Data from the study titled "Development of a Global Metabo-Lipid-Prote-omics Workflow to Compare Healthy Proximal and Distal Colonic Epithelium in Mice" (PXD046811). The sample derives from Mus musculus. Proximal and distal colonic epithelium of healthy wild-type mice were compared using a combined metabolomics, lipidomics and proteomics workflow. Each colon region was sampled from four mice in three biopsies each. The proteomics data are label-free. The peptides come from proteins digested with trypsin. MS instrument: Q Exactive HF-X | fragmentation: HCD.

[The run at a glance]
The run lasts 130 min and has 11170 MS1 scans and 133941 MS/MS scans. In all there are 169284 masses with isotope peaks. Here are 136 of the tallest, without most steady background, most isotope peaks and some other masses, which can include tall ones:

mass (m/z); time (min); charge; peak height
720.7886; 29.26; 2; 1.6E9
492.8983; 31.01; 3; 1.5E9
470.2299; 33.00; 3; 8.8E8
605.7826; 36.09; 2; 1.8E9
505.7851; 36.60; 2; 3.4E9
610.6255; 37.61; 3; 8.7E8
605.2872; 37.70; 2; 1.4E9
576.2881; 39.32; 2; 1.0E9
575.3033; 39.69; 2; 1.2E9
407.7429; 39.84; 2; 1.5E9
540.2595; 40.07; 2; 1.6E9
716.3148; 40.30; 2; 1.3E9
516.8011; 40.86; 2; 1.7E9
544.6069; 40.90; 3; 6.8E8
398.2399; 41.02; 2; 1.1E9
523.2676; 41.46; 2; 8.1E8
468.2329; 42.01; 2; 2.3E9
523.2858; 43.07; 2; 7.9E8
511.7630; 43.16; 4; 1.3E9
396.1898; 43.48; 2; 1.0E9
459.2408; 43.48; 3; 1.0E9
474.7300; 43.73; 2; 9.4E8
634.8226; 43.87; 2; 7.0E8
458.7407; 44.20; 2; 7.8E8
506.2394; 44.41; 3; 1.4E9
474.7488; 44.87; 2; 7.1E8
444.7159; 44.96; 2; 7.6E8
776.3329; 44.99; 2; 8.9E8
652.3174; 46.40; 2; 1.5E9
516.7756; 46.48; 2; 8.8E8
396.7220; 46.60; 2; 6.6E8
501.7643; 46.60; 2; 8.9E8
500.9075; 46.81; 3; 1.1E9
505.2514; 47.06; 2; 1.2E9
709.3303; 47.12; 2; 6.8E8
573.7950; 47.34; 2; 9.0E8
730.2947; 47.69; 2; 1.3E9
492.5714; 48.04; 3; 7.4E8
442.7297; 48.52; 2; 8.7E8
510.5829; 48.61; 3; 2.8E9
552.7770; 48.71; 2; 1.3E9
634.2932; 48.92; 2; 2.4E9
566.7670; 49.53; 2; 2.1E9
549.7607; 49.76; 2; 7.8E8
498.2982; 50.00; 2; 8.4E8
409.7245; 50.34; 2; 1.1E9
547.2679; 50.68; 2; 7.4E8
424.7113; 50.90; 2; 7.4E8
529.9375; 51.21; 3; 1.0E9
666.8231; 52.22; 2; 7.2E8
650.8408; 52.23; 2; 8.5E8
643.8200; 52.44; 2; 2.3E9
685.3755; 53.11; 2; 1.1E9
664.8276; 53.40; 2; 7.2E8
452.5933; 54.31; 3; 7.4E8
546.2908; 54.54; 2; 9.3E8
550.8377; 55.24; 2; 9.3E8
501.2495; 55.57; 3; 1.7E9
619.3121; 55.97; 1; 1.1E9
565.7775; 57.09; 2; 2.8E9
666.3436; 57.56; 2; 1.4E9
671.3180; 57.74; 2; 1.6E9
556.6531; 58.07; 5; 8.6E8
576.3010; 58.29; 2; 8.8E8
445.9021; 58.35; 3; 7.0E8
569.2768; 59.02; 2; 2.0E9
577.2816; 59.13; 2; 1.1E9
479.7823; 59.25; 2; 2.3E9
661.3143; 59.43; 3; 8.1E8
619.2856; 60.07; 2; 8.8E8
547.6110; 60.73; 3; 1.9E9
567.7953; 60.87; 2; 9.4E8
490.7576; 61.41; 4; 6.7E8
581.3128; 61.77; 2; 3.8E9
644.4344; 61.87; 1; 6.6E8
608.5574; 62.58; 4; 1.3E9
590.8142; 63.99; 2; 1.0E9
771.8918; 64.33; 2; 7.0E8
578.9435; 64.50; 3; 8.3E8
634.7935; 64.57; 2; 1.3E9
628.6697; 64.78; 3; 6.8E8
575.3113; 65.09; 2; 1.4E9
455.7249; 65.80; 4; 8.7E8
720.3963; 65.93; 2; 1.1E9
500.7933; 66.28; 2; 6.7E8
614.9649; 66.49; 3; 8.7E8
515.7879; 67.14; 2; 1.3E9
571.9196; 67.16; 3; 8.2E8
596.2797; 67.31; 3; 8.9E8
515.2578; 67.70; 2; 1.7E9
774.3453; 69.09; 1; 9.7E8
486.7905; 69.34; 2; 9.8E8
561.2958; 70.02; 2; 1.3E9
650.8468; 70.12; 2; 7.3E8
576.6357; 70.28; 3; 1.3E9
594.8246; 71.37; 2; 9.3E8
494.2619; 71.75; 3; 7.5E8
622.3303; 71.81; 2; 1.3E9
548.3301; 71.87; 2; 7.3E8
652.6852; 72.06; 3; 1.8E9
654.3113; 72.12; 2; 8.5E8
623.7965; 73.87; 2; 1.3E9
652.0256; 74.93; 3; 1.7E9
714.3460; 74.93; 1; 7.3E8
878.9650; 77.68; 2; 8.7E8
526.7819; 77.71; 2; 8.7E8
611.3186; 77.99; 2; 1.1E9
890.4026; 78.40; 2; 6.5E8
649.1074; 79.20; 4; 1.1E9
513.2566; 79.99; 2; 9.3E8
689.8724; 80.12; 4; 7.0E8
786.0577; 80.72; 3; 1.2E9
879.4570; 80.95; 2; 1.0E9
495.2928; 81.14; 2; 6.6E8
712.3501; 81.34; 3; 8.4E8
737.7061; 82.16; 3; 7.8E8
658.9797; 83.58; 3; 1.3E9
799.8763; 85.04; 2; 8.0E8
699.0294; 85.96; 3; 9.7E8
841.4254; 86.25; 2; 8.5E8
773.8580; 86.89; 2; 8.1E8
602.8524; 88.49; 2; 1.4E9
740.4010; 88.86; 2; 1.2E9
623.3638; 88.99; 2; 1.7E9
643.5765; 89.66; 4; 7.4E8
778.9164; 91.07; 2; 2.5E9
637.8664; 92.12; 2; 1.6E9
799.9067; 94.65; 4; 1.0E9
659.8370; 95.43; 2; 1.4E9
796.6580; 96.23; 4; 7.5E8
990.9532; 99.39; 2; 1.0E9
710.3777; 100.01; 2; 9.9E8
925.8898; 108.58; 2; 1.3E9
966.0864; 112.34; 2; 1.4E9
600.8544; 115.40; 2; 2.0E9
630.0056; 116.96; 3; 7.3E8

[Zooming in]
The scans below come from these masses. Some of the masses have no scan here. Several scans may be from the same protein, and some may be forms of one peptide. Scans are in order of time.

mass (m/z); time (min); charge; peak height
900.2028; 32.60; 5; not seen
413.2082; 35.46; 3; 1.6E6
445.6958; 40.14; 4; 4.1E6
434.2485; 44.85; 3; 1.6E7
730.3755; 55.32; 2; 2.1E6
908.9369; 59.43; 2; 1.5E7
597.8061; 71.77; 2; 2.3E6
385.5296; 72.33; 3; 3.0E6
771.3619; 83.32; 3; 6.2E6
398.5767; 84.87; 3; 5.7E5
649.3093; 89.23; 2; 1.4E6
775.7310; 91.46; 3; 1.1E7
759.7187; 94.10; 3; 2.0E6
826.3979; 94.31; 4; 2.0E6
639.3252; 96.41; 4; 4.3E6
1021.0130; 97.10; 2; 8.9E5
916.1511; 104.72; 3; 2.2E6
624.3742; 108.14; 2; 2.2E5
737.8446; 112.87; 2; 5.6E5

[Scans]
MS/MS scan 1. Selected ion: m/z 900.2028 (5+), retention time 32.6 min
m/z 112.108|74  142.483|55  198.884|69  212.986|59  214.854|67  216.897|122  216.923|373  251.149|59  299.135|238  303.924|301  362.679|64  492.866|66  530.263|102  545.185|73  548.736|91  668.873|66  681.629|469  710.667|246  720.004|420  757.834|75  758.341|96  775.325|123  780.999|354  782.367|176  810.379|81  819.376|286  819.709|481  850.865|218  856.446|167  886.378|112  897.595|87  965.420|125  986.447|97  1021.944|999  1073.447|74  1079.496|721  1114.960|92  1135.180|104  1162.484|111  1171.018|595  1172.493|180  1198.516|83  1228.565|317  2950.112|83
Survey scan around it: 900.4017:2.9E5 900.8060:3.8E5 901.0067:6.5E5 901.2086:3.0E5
Leading candidate: no reliable match

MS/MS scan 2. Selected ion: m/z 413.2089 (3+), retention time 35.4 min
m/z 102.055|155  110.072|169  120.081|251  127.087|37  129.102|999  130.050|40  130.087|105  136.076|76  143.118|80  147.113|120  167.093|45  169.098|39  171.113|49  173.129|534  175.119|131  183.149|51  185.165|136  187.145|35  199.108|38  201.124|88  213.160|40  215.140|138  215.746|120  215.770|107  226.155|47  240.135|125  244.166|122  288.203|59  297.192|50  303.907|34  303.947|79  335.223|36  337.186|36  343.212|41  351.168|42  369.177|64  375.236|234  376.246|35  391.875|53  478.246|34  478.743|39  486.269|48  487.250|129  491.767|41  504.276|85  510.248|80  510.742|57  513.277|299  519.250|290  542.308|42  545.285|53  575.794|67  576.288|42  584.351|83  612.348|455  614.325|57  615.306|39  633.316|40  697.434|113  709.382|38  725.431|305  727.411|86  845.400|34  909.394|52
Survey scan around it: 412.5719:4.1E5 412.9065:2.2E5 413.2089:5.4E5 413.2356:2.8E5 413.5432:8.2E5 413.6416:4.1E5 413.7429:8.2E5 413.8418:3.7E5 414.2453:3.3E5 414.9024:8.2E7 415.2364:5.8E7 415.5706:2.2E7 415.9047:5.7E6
Leading candidate: SLKEM[Oxidation]EESIR (confidence 99%)
Source protein: Glucosidase 2 subunit beta (Prkcsh, O08795)
Peak identities: imm E 102.055 | a2 173.129 | y1 175.119 | b2 201.124 | y2 288.203 | y3 375.236 | parent-CH4SO^3+ 391.875 | y4-H2O 486.269 | y4-NH3 487.250 | y4 504.276 | y8-H2O^2+ 510.248 | y8-NH3^2+ 510.742 | y8^2+ 519.250 | y9^2+ 575.794 | y5-H2O 615.306 | y5 633.316 | y7-CH4SO 845.400 | y7 909.394

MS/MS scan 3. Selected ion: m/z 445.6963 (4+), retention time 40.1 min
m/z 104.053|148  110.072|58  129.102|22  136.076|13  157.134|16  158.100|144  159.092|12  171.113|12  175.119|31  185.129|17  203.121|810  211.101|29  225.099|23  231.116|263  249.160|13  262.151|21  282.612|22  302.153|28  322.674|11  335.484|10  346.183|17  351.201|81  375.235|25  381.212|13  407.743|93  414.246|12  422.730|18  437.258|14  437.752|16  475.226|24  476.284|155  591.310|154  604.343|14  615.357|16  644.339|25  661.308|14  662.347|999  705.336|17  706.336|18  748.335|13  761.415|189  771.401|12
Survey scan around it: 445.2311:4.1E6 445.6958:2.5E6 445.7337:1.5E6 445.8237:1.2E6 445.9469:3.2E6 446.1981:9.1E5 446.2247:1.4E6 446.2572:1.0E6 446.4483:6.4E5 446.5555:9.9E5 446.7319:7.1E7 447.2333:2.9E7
Leading candidate: HSSHDMLSHSWEGNR (confidence 90%)
Source protein: Tight junction protein 2 (Tjp2, Q9Z0U1)
Peak identities: imm M 104.053 | imm H 110.072 | imm W 159.092 | y1 175.119 | b2 225.099 | b5^2+ 282.612 | y3 346.183 | y4 475.226 | y5 661.308 | y6 748.335

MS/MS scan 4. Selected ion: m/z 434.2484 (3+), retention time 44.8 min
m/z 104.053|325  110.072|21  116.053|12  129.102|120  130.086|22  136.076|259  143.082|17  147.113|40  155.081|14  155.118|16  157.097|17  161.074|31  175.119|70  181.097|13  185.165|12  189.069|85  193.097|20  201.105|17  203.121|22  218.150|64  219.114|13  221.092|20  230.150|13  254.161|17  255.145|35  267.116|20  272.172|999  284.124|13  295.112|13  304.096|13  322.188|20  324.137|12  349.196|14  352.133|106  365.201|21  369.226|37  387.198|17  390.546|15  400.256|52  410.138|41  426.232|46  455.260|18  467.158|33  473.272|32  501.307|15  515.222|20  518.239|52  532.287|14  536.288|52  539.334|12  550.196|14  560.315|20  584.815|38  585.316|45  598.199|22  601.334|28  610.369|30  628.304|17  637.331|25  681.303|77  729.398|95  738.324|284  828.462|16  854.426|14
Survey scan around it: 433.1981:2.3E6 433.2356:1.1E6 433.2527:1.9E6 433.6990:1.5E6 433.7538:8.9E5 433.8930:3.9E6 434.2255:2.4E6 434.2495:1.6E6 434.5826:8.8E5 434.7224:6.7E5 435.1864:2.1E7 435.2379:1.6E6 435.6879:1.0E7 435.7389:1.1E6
Leading candidate: VGSTKVPMTPGVK (confidence 99%)
Source protein: Sarcoplasmic/endoplasmic reticulum calcium ATPase 2 (Atp2a2, O55143)
Peak identities: imm M 104.053 | a2 129.102 | y1-NH3 130.086 | y1 147.113 | b2 157.097 | y7^2+ 365.201 | y4 400.256 | b5-H2O 455.260 | b5 473.272 | y5 501.307 | y12^2+ 601.334 | y7 729.398 | y8 828.462
Probable second peptide in the scan: MGYMDPR, charge 2, m/z 435.19; its peaks: y1 175.119 | b2 189.069 | y2 272.172 | b3 352.133 | y3 387.198 | y4 518.239 | b5 598.199 | y5 681.303 | y6 738.324

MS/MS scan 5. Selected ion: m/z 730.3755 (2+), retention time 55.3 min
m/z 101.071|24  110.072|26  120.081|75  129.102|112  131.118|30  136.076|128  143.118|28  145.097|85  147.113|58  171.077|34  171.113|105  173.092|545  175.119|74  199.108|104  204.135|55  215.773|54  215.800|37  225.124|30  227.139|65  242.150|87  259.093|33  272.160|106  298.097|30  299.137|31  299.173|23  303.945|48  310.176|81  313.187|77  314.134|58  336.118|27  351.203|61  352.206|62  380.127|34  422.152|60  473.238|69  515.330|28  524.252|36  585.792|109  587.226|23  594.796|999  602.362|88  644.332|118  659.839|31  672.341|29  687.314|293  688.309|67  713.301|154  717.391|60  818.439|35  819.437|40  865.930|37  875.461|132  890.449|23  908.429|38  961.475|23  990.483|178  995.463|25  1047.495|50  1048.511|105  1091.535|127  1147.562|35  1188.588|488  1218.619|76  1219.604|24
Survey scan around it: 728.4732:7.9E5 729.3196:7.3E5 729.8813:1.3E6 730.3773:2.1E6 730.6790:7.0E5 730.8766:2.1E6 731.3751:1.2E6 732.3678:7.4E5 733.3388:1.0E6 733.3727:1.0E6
Leading candidate: TAVPTDGTDSGLAVR (confidence 99%)
Source protein: Scavenger receptor cysteine-rich domain-containing protein DMBT1 (Dmbt1, Q60997)
Peak identities: int. AV-CO 143.118 | a2 145.097 | int. AV 171.113 | b2 173.092 | y1 175.119 | int. PT 199.108 | int. GLA 242.150 | b3 272.160 | int. PTD 314.134 | b4-H2O 351.203 | y5 515.330 | y12-H2O^2+ 585.792 | y12^2+ 594.796 | y6 602.362 | y13^2+ 644.332 | y7 717.391 | y8 818.439 | y9 875.461 | y10 990.483 | y11 1091.535 | y12 1188.588

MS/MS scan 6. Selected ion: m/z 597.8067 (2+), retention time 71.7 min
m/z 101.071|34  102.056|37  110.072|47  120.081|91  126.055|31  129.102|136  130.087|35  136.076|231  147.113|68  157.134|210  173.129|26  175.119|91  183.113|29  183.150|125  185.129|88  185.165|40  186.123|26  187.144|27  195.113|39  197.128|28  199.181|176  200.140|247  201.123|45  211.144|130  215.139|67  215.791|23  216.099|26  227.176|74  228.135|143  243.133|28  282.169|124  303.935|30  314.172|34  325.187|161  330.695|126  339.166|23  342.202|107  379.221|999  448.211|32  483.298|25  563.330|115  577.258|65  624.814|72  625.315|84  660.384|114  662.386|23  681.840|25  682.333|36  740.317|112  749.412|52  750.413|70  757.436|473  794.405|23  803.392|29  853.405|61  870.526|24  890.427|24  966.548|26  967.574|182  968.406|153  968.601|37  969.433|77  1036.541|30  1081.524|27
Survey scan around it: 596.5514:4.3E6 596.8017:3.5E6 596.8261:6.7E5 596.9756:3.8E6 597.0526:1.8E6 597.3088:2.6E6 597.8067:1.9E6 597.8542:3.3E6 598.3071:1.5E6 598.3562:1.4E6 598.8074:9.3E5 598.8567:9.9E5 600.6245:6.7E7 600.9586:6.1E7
Leading candidate: LLDLYESADR (confidence 99%)
Source protein: Superkiller complex protein 3 (Skic3, F8VPK0)
Peak identities: imm E 102.056 | imm Y 136.076 | y1 175.119 | a2 199.181 | b2 227.176 | b3 342.202 | y4 448.211 | y5 577.258 | y6 740.317 | y7 853.405 | y9 1081.524
Probable second peptide in the scan: NLPLPPPPPPR, charge 2, m/z 597.85; its peaks: b2 228.135 | b3 325.187 | y5 563.330 | y6 660.384 | y7 757.436 | y8 870.526 | y9 967.574

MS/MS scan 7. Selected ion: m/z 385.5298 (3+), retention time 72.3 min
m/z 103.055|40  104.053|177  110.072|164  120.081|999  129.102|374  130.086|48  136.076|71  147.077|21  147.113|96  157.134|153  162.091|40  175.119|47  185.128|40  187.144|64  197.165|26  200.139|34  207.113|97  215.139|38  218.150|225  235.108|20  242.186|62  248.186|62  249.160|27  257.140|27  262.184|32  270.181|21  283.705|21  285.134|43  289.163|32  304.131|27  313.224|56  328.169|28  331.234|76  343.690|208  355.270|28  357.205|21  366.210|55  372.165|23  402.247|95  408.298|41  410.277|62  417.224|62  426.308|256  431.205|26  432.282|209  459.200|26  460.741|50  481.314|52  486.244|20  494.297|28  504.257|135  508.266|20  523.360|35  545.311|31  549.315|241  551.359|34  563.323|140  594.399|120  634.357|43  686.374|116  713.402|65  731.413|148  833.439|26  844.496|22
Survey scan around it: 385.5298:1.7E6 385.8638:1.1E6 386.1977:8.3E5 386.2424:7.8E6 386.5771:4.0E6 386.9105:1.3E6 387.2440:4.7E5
Leading candidate: FSSFHFLNR (confidence 99%)
Source protein: Scavenger receptor cysteine-rich domain-containing protein DMBT1 (Dmbt1, Q60997)
Peak identities: imm H 110.072 | imm F 120.081 | y1 175.119 | a2 207.113 | b2 235.108 | int. FH-CO 257.140 | int. FH 285.134 | y2 289.163 | b3-H2O 304.131 | y5^2+ 343.690 | int. SFH 372.165 | y3 402.247 | y6^2+ 417.224 | int. SSFH 459.200 | y7^2+ 460.741 | y8^2+ 504.257 | y4 549.315 | y5 686.374 | y6 833.439
Probable second peptide in the scan: ALKIPAMTIAK, charge 3, m/z 386.24; its peaks: y1 147.113 | b2 185.128 | y2 218.150 | b3 313.224 | y3 331.234 | b4 426.308 | y4 432.282 | b5 523.360 | y5 563.323 | b6 594.399 | y6 634.357 | y7 731.413 | y8 844.496

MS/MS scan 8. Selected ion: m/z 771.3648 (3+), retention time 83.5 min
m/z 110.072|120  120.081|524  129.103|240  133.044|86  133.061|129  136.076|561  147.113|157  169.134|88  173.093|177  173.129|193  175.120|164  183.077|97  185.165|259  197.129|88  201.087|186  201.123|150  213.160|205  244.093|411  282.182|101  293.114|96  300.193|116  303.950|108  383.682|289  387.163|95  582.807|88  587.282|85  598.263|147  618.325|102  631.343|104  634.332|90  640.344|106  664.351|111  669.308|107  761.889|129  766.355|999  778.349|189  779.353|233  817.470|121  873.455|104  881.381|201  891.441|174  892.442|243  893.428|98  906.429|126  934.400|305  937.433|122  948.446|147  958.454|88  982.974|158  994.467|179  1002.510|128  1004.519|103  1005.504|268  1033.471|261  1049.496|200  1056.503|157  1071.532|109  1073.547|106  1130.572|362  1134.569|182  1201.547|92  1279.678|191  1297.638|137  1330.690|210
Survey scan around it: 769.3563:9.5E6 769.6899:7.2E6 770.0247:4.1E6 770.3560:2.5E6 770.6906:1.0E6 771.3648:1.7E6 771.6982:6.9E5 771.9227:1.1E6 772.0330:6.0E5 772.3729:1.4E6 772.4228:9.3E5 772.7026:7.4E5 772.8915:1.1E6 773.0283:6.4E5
Leading candidate: EAFGSELQNKDVLDPAYMER (confidence 90%)
Source protein: Nondiscriminating glutamyl-tRNA synthetase EARS2, mitochondrial (Ears2, Q9CXJ1)
Peak identities: imm F 120.081 | imm Y 136.076 | a2 173.093 | y1 175.120 | b2-H2O 183.077 | b2 201.087 | y6^2+ 383.682 | b4-H2O 387.163 | y4 598.263 | y5 669.308 | y6 766.355 | y7 881.381 | y17^2+ 982.974 | y8 994.467 | y18^2+ 1056.503 | b11-H2O 1201.547
Probable second peptide in the scan: DQYELLC[Carbamidomethyl]LDNTR, charge 2, m/z 770.36; its peaks: b2 244.093 | y5 618.325 | y6 778.349 | y7 891.441 | y8 1004.519

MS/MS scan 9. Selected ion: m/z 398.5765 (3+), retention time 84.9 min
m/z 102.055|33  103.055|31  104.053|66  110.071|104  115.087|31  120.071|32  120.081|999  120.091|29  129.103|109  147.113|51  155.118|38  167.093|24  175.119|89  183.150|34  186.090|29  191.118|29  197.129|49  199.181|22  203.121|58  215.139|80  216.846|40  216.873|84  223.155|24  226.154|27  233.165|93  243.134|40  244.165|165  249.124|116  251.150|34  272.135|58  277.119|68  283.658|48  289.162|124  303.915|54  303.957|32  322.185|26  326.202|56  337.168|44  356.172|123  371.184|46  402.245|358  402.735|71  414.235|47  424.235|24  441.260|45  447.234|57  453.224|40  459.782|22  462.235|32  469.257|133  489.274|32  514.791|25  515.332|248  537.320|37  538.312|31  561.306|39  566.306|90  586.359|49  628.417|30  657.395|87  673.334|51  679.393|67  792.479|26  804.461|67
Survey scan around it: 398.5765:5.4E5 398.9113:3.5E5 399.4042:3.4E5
Leading candidate: FAHLPLLLNR (confidence 99%)
Source protein: Nondiscriminating glutamyl-tRNA synthetase EARS2, mitochondrial (Ears2, Q9CXJ1)
Peak identities: imm H 110.071 | imm F 120.081 | y1 175.119 | a2 191.118 | int. HL-CO 223.155 | int. HL 251.150 | y2-NH3 272.135 | b5^2+ 283.658 | y2 289.162 | b3 356.172 | y3 402.245 | a4 441.260 | b4 469.257 | y4 515.332 | a5 538.312 | b5 566.306 | y5 628.417 | b6 679.393 | b7 792.479

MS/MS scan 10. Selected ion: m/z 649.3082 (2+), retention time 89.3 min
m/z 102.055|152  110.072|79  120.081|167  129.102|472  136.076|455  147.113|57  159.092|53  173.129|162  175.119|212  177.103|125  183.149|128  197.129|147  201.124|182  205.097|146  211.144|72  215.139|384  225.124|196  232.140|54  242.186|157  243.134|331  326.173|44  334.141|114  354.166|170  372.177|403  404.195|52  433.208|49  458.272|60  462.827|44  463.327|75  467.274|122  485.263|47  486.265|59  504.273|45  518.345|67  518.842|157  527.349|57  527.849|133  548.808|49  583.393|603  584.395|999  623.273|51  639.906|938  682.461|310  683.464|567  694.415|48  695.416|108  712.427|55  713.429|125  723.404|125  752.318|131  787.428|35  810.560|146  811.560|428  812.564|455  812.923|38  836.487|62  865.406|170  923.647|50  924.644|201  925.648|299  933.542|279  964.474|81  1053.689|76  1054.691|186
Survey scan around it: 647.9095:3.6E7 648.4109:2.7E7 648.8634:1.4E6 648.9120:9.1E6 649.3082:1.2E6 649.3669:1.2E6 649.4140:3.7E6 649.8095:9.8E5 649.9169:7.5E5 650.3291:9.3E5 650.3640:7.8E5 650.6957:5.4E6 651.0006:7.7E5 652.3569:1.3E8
Leading candidate: GFEVIEEFDGR (confidence 90%)
Source protein: Tight junction protein 2 (Tjp2, Q9Z0U1)
Peak identities: imm E 102.055 | imm F 120.081 | y1 175.119 | a2 177.103 | b2 205.097 | y2 232.140 | b3 334.141 | b4 433.208 | y5 623.273 | y6 752.318 | y7 865.406 | y8 964.474
Probable second peptide in the scan: ELELKVPLVVR, charge 2, m/z 647.91; its peaks: b2 243.134 | b3 372.177 | b4 485.263 | y5 583.393 | y6 682.461 | b6 712.427 | y7 810.560 | y8 923.647

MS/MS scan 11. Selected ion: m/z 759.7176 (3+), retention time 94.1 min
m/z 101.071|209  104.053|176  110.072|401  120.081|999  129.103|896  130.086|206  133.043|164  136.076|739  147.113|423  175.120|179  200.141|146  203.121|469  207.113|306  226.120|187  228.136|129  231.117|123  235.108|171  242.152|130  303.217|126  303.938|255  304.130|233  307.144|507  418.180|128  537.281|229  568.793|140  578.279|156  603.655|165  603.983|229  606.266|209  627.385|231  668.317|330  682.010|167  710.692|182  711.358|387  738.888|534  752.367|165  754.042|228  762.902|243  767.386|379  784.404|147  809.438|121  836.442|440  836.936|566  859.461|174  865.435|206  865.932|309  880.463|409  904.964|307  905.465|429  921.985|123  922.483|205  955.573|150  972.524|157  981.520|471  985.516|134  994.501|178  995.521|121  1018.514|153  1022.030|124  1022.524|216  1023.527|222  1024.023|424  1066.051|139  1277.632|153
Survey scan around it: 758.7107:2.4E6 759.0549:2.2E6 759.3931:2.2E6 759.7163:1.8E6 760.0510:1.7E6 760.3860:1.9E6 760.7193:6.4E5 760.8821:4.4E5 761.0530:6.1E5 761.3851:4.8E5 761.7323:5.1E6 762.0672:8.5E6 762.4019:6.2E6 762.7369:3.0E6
Relative to scan 7, the neutral mass is about 1122.56 Da heavier. The peaks in common include scan 7's b2. Shifted by that mass, divided by the ion's charge: scan 7's y5^2+ to 904.964 (y14^2+ here), y7^2+ to 1022.030 (y16^2+ here).
Leading candidate: FSSFHFLNRFPSVYLQC[Carbamidomethyl]K (confidence 99%)
Source protein: Scavenger receptor cysteine-rich domain-containing protein DMBT1 (Dmbt1, Q60997)
Peak identities: imm Q 101.071 | imm H 110.072 | imm F 120.081 | y1-H2O 129.103 | y1-NH3 130.086 | imm C(cam) 133.043 | imm Y 136.076 | y1 147.113 | a2 207.113 | b2 235.108 | b3-H2O 304.130 | y2 307.144 | y3-NH3 418.180 | b9^2+ 568.793 | b5 606.266 | y17^3+ 710.692 | y5 711.358 | parent-NH3^3+ 754.042 | y12^2+ 762.902 | y13^2+ 836.442 | y13^2+ iso1 836.936 | b14^2+ 865.435 | b14^2+ iso1 865.932 | y14^2+ 904.964 | y14^2+ iso1 905.465 | b15^2+ 921.985 | b15^2+ iso1 922.483 | y8 994.501 | y16^2+ 1022.030 | y16^2+ iso1 1022.524

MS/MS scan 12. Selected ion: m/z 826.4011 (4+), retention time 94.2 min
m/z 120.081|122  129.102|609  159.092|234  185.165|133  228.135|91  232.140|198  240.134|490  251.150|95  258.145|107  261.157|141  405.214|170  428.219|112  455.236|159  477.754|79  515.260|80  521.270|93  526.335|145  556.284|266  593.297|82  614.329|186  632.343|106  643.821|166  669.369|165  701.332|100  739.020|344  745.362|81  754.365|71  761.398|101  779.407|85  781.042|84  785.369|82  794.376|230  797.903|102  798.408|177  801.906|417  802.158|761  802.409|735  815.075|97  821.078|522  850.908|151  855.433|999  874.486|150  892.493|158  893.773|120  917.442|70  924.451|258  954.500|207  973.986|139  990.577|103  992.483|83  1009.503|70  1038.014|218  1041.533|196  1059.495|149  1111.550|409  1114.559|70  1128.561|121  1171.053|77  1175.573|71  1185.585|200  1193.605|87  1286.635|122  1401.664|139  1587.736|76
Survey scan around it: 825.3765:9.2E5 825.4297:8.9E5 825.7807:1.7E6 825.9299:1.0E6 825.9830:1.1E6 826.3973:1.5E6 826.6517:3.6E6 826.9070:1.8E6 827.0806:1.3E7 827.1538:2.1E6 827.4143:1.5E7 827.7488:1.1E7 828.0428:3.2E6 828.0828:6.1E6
Leading candidate: no confident match

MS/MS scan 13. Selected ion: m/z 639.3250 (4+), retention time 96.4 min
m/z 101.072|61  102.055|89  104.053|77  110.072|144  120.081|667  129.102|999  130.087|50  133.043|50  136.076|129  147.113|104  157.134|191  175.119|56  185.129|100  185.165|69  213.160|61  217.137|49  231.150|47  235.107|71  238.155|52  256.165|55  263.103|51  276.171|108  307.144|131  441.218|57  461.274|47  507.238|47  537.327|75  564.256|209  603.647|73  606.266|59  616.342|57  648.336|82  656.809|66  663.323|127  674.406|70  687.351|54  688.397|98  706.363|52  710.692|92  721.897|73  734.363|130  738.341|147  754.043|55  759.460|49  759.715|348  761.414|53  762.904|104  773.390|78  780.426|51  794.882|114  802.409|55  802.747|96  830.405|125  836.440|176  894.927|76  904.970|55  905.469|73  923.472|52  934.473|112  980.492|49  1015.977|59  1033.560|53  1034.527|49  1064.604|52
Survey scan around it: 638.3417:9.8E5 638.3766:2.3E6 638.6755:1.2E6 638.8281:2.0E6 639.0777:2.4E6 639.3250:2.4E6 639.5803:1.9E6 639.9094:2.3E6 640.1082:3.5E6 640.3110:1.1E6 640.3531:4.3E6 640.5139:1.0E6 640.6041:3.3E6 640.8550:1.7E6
Leading candidate: FKFSSFHFLNRFPSVYLQC[Carbamidomethyl]K isolated at M+2 (confidence 90%)
Source protein: Scavenger receptor cysteine-rich domain-containing protein DMBT1 (Dmbt1, Q60997)
Peak identities: imm Q 101.072 | imm H 110.072 | imm F 120.081 | y1-H2O 129.102 | y1-NH3 130.087 | imm C(cam) 133.043 | imm Y 136.076 | y1 147.113 | b2 276.171 | y2 307.144 | b7^2+ 441.218 | y14^3+ 603.647 | b11^2+ 706.363 | y17^3+ 710.692 | y18^3+ 759.715 | y12^2+ 762.904 | y19^3+ 802.409 | y19^3+ iso1 802.747 | y13^2+ 836.440 | y14^2+ 904.970 | y14^2+ iso1 905.469

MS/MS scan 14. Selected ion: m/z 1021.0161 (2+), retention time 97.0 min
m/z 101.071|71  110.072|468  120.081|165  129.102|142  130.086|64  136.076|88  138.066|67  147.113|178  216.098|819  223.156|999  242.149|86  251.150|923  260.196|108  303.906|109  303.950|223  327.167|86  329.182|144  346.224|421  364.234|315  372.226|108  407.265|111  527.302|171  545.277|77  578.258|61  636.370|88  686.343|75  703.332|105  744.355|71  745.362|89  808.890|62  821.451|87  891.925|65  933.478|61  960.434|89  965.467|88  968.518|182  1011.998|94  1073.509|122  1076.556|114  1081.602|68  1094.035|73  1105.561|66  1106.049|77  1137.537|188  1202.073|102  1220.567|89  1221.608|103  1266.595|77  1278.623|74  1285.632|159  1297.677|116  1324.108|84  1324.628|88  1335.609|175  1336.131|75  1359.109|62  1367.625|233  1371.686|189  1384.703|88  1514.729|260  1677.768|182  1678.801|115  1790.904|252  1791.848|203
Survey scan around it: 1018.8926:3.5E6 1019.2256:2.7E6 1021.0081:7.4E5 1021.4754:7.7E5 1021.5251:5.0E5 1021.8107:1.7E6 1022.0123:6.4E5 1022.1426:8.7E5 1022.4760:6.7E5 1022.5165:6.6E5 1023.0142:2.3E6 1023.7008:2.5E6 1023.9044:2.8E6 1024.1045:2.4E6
Leading candidate: HILYGC[Carbamidomethyl]SEIFNATQFIK (confidence 99%)
Source protein: Sec1 family domain-containing protein 1 (Scfd1, Q8BRF7)
Peak identities: imm Q 101.071 | imm H 110.072 | imm F 120.081 | y1-H2O 129.102 | y1-NH3 130.086 | imm Y 136.076 | y1 147.113 | a2 223.156 | b2 251.150 | y2 260.196 | b3-H2O 346.224 | b3 364.234 | y3 407.265 | b4 527.302 | y5 636.370 | b12^2+ 703.332 | b6 744.355 | y7 821.451 | y8 968.518 | b9 1073.509 | y9 1081.602 | b10 1220.567 | y11 1297.677 | y13 1514.729

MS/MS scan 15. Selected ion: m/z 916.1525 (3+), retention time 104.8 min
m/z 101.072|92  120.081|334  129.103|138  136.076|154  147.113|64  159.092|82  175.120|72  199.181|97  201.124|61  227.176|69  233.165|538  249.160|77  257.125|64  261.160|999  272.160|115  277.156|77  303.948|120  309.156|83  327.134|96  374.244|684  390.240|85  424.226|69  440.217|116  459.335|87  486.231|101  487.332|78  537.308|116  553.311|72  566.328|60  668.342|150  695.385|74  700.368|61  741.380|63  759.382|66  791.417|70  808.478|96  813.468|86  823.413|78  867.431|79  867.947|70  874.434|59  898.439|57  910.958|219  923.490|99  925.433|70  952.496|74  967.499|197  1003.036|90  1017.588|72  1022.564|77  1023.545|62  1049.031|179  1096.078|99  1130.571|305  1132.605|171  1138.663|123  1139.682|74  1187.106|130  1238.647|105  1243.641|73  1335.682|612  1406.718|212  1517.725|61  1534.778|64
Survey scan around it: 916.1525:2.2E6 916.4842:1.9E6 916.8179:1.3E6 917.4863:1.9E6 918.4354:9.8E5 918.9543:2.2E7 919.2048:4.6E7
Leading candidate: LFLIYYISAQQAPSEVDLEQYKK (confidence 99%)
Source protein: Sec1 family domain-containing protein 1 (Scfd1, Q8BRF7)
Peak identities: imm Q 101.072 | imm F 120.081 | y1-H2O 129.103 | imm Y 136.076 | y1 147.113 | int. LI-CO 199.181 | int. IS 201.124 | int. LI 227.176 | a2 233.165 | int. IY-CO 249.160 | int. QQ 257.125 | b2 261.160 | int. ISA 272.160 | int. IY 277.156 | int. YY 327.134 | b3 374.244 | int. LIY 390.240 | int. IYY 440.217 | a4 459.335 | b4 487.332 | int. FLIY 537.308 | y4 566.328 | y11^2+ 668.342 | y5 695.385 | y13-NH3^2+ 759.382 | y6-NH3 791.417 | b6 813.468 | y14-NH3^2+ 823.413 | y15^2+ 867.431 | y16^2+ 910.958 | y7 923.490 | y17^2+ 967.499 | y8 1022.564 | y18^2+ 1049.031 | y19^2+ 1130.571 | y20^2+ 1187.106 | y10 1238.647 | y21^2+ 1243.641 | y11 1335.682 | y12 1406.718 | y13-NH3 1517.725 | y13 1534.778

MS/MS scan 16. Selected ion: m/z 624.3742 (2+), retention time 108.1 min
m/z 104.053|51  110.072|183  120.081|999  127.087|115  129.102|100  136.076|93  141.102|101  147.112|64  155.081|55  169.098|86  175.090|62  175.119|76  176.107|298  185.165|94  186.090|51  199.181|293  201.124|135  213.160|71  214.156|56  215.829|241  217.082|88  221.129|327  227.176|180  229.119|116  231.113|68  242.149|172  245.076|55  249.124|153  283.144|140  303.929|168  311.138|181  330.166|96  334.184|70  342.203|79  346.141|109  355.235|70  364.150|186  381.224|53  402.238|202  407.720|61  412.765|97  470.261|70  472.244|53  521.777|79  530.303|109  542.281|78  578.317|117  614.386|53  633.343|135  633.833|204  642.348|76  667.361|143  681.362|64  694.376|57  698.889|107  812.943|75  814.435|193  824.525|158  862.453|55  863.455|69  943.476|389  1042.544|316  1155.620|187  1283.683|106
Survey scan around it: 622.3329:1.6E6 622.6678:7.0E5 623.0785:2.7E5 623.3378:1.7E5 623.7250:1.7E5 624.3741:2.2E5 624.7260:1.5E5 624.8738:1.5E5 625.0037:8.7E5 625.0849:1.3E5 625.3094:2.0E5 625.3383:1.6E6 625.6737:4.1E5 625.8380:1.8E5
Leading candidate: FYLPILVPSAK (confidence 70%)
Source protein: Glycosyltransferase 8 domain-containing protein 1 (Glt8d1, Q6NSU3), if the peptide is right
Peak identities: imm F 120.081 | y1-H2O 129.102 | imm Y 136.076 | y1 147.112 | y2-NH3 201.124 | y5-H2O^2+ 242.149 | a2 283.144 | b2 311.138 | y7-H2O^2+ 355.235 | y4 402.238 | y8^2+ 412.765 | y6 614.386 | y8 824.525

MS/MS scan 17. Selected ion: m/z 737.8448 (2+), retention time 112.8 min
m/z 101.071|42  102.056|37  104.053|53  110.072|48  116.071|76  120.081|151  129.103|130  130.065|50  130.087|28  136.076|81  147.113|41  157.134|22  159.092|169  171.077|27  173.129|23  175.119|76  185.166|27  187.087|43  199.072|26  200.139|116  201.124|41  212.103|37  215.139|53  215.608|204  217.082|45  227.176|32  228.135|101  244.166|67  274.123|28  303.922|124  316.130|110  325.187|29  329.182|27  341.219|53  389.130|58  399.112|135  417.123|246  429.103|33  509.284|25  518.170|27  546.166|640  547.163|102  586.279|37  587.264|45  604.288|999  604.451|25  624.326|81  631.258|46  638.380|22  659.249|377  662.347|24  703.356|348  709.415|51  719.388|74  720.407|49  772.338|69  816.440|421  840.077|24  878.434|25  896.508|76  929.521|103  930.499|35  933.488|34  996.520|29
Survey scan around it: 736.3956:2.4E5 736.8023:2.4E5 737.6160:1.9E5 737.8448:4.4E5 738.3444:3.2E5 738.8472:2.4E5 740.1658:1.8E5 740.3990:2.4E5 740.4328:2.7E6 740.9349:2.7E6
Leading candidate: C[Pyro-carbamidomethyl]SWEILVPSMNR (confidence 70%)
Source protein: Scavenger receptor cysteine-rich domain-containing protein DMBT1 (Dmbt1, Q60997), if the peptide is right
Peak identities: imm E 102.056 | imm M 104.053 | imm W 159.092 | y1 175.119 | int. IL 227.176 | int. WE 316.130 | a3 389.130 | b3-H2O 399.112 | b3 417.123 | a4 518.170 | b4 546.166 | y5-H2O 586.279 | y5-NH3 587.264 | y5 604.288 | a5 631.258 | b5 659.249 | y6 703.356 | b6 772.338 | y7 816.440 | y8 929.521

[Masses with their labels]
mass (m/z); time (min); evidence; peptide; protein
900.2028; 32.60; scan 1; no label; -
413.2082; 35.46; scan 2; SLKEM[Oxidation]EESIR; Prkcsh
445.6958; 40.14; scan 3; HSSHDMLSHSWEGNR; Tjp2
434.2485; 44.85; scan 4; VGSTKVPMTPGVK; Atp2a2
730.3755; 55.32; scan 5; TAVPTDGTDSGLAVR; Dmbt1
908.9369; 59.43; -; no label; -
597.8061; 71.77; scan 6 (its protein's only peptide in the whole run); LLDLYESADR; Skic3 (rests on one peptide)
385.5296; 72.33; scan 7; FSSFHFLNR; Dmbt1
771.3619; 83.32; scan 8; EAFGSELQNKDVLDPAYMER; Ears2
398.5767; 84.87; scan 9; FAHLPLLLNR; Ears2
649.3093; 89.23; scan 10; GFEVIEEFDGR; Tjp2
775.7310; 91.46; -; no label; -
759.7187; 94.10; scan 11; FSSFHFLNRFPSVYLQC[Carbamidomethyl]K; Dmbt1
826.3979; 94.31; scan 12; no label; -
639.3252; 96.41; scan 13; FKFSSFHFLNRFPSVYLQC[Carbamidomethyl]K isolated at M+2; Dmbt1
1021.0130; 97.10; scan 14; HILYGC[Carbamidomethyl]SEIFNATQFIK; Scfd1
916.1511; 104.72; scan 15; LFLIYYISAQQAPSEVDLEQYKK; Scfd1
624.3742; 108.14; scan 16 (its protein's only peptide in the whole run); FYLPILVPSAK (uncertain); Glt8d1, if the peptide is right (rests on one peptide)
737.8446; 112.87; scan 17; C[Pyro-carbamidomethyl]SWEILVPSMNR (uncertain); Dmbt1, if the peptide is right

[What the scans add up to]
- Scans 3 and 10: 2 peptides of Tight junction protein 2 (Tjp2, Q9Z0U1). These scans cover residues 116-126 and 138-152 of its 1167 residues.
- Scans 5, 7, 11 and 13: 4 peptides of Scavenger receptor cysteine-rich domain-containing protein DMBT1 (Dmbt1, Q60997). These scans cover residues 24-38 and 1960-1979 of its 2085 residues. Scan 17 may belong here too.
- Scans 8 and 9: 2 peptides of Nondiscriminating glutamyl-tRNA synthetase EARS2, mitochondrial (Ears2, Q9CXJ1). These scans cover residues 271-280 and 382-401 of its 523 residues.
- Scans 14 and 15: 2 peptides of Sec1 family domain-containing protein 1 (Scfd1, Q8BRF7). These scans cover residues 453-475 and 615-631 of its 639 residues.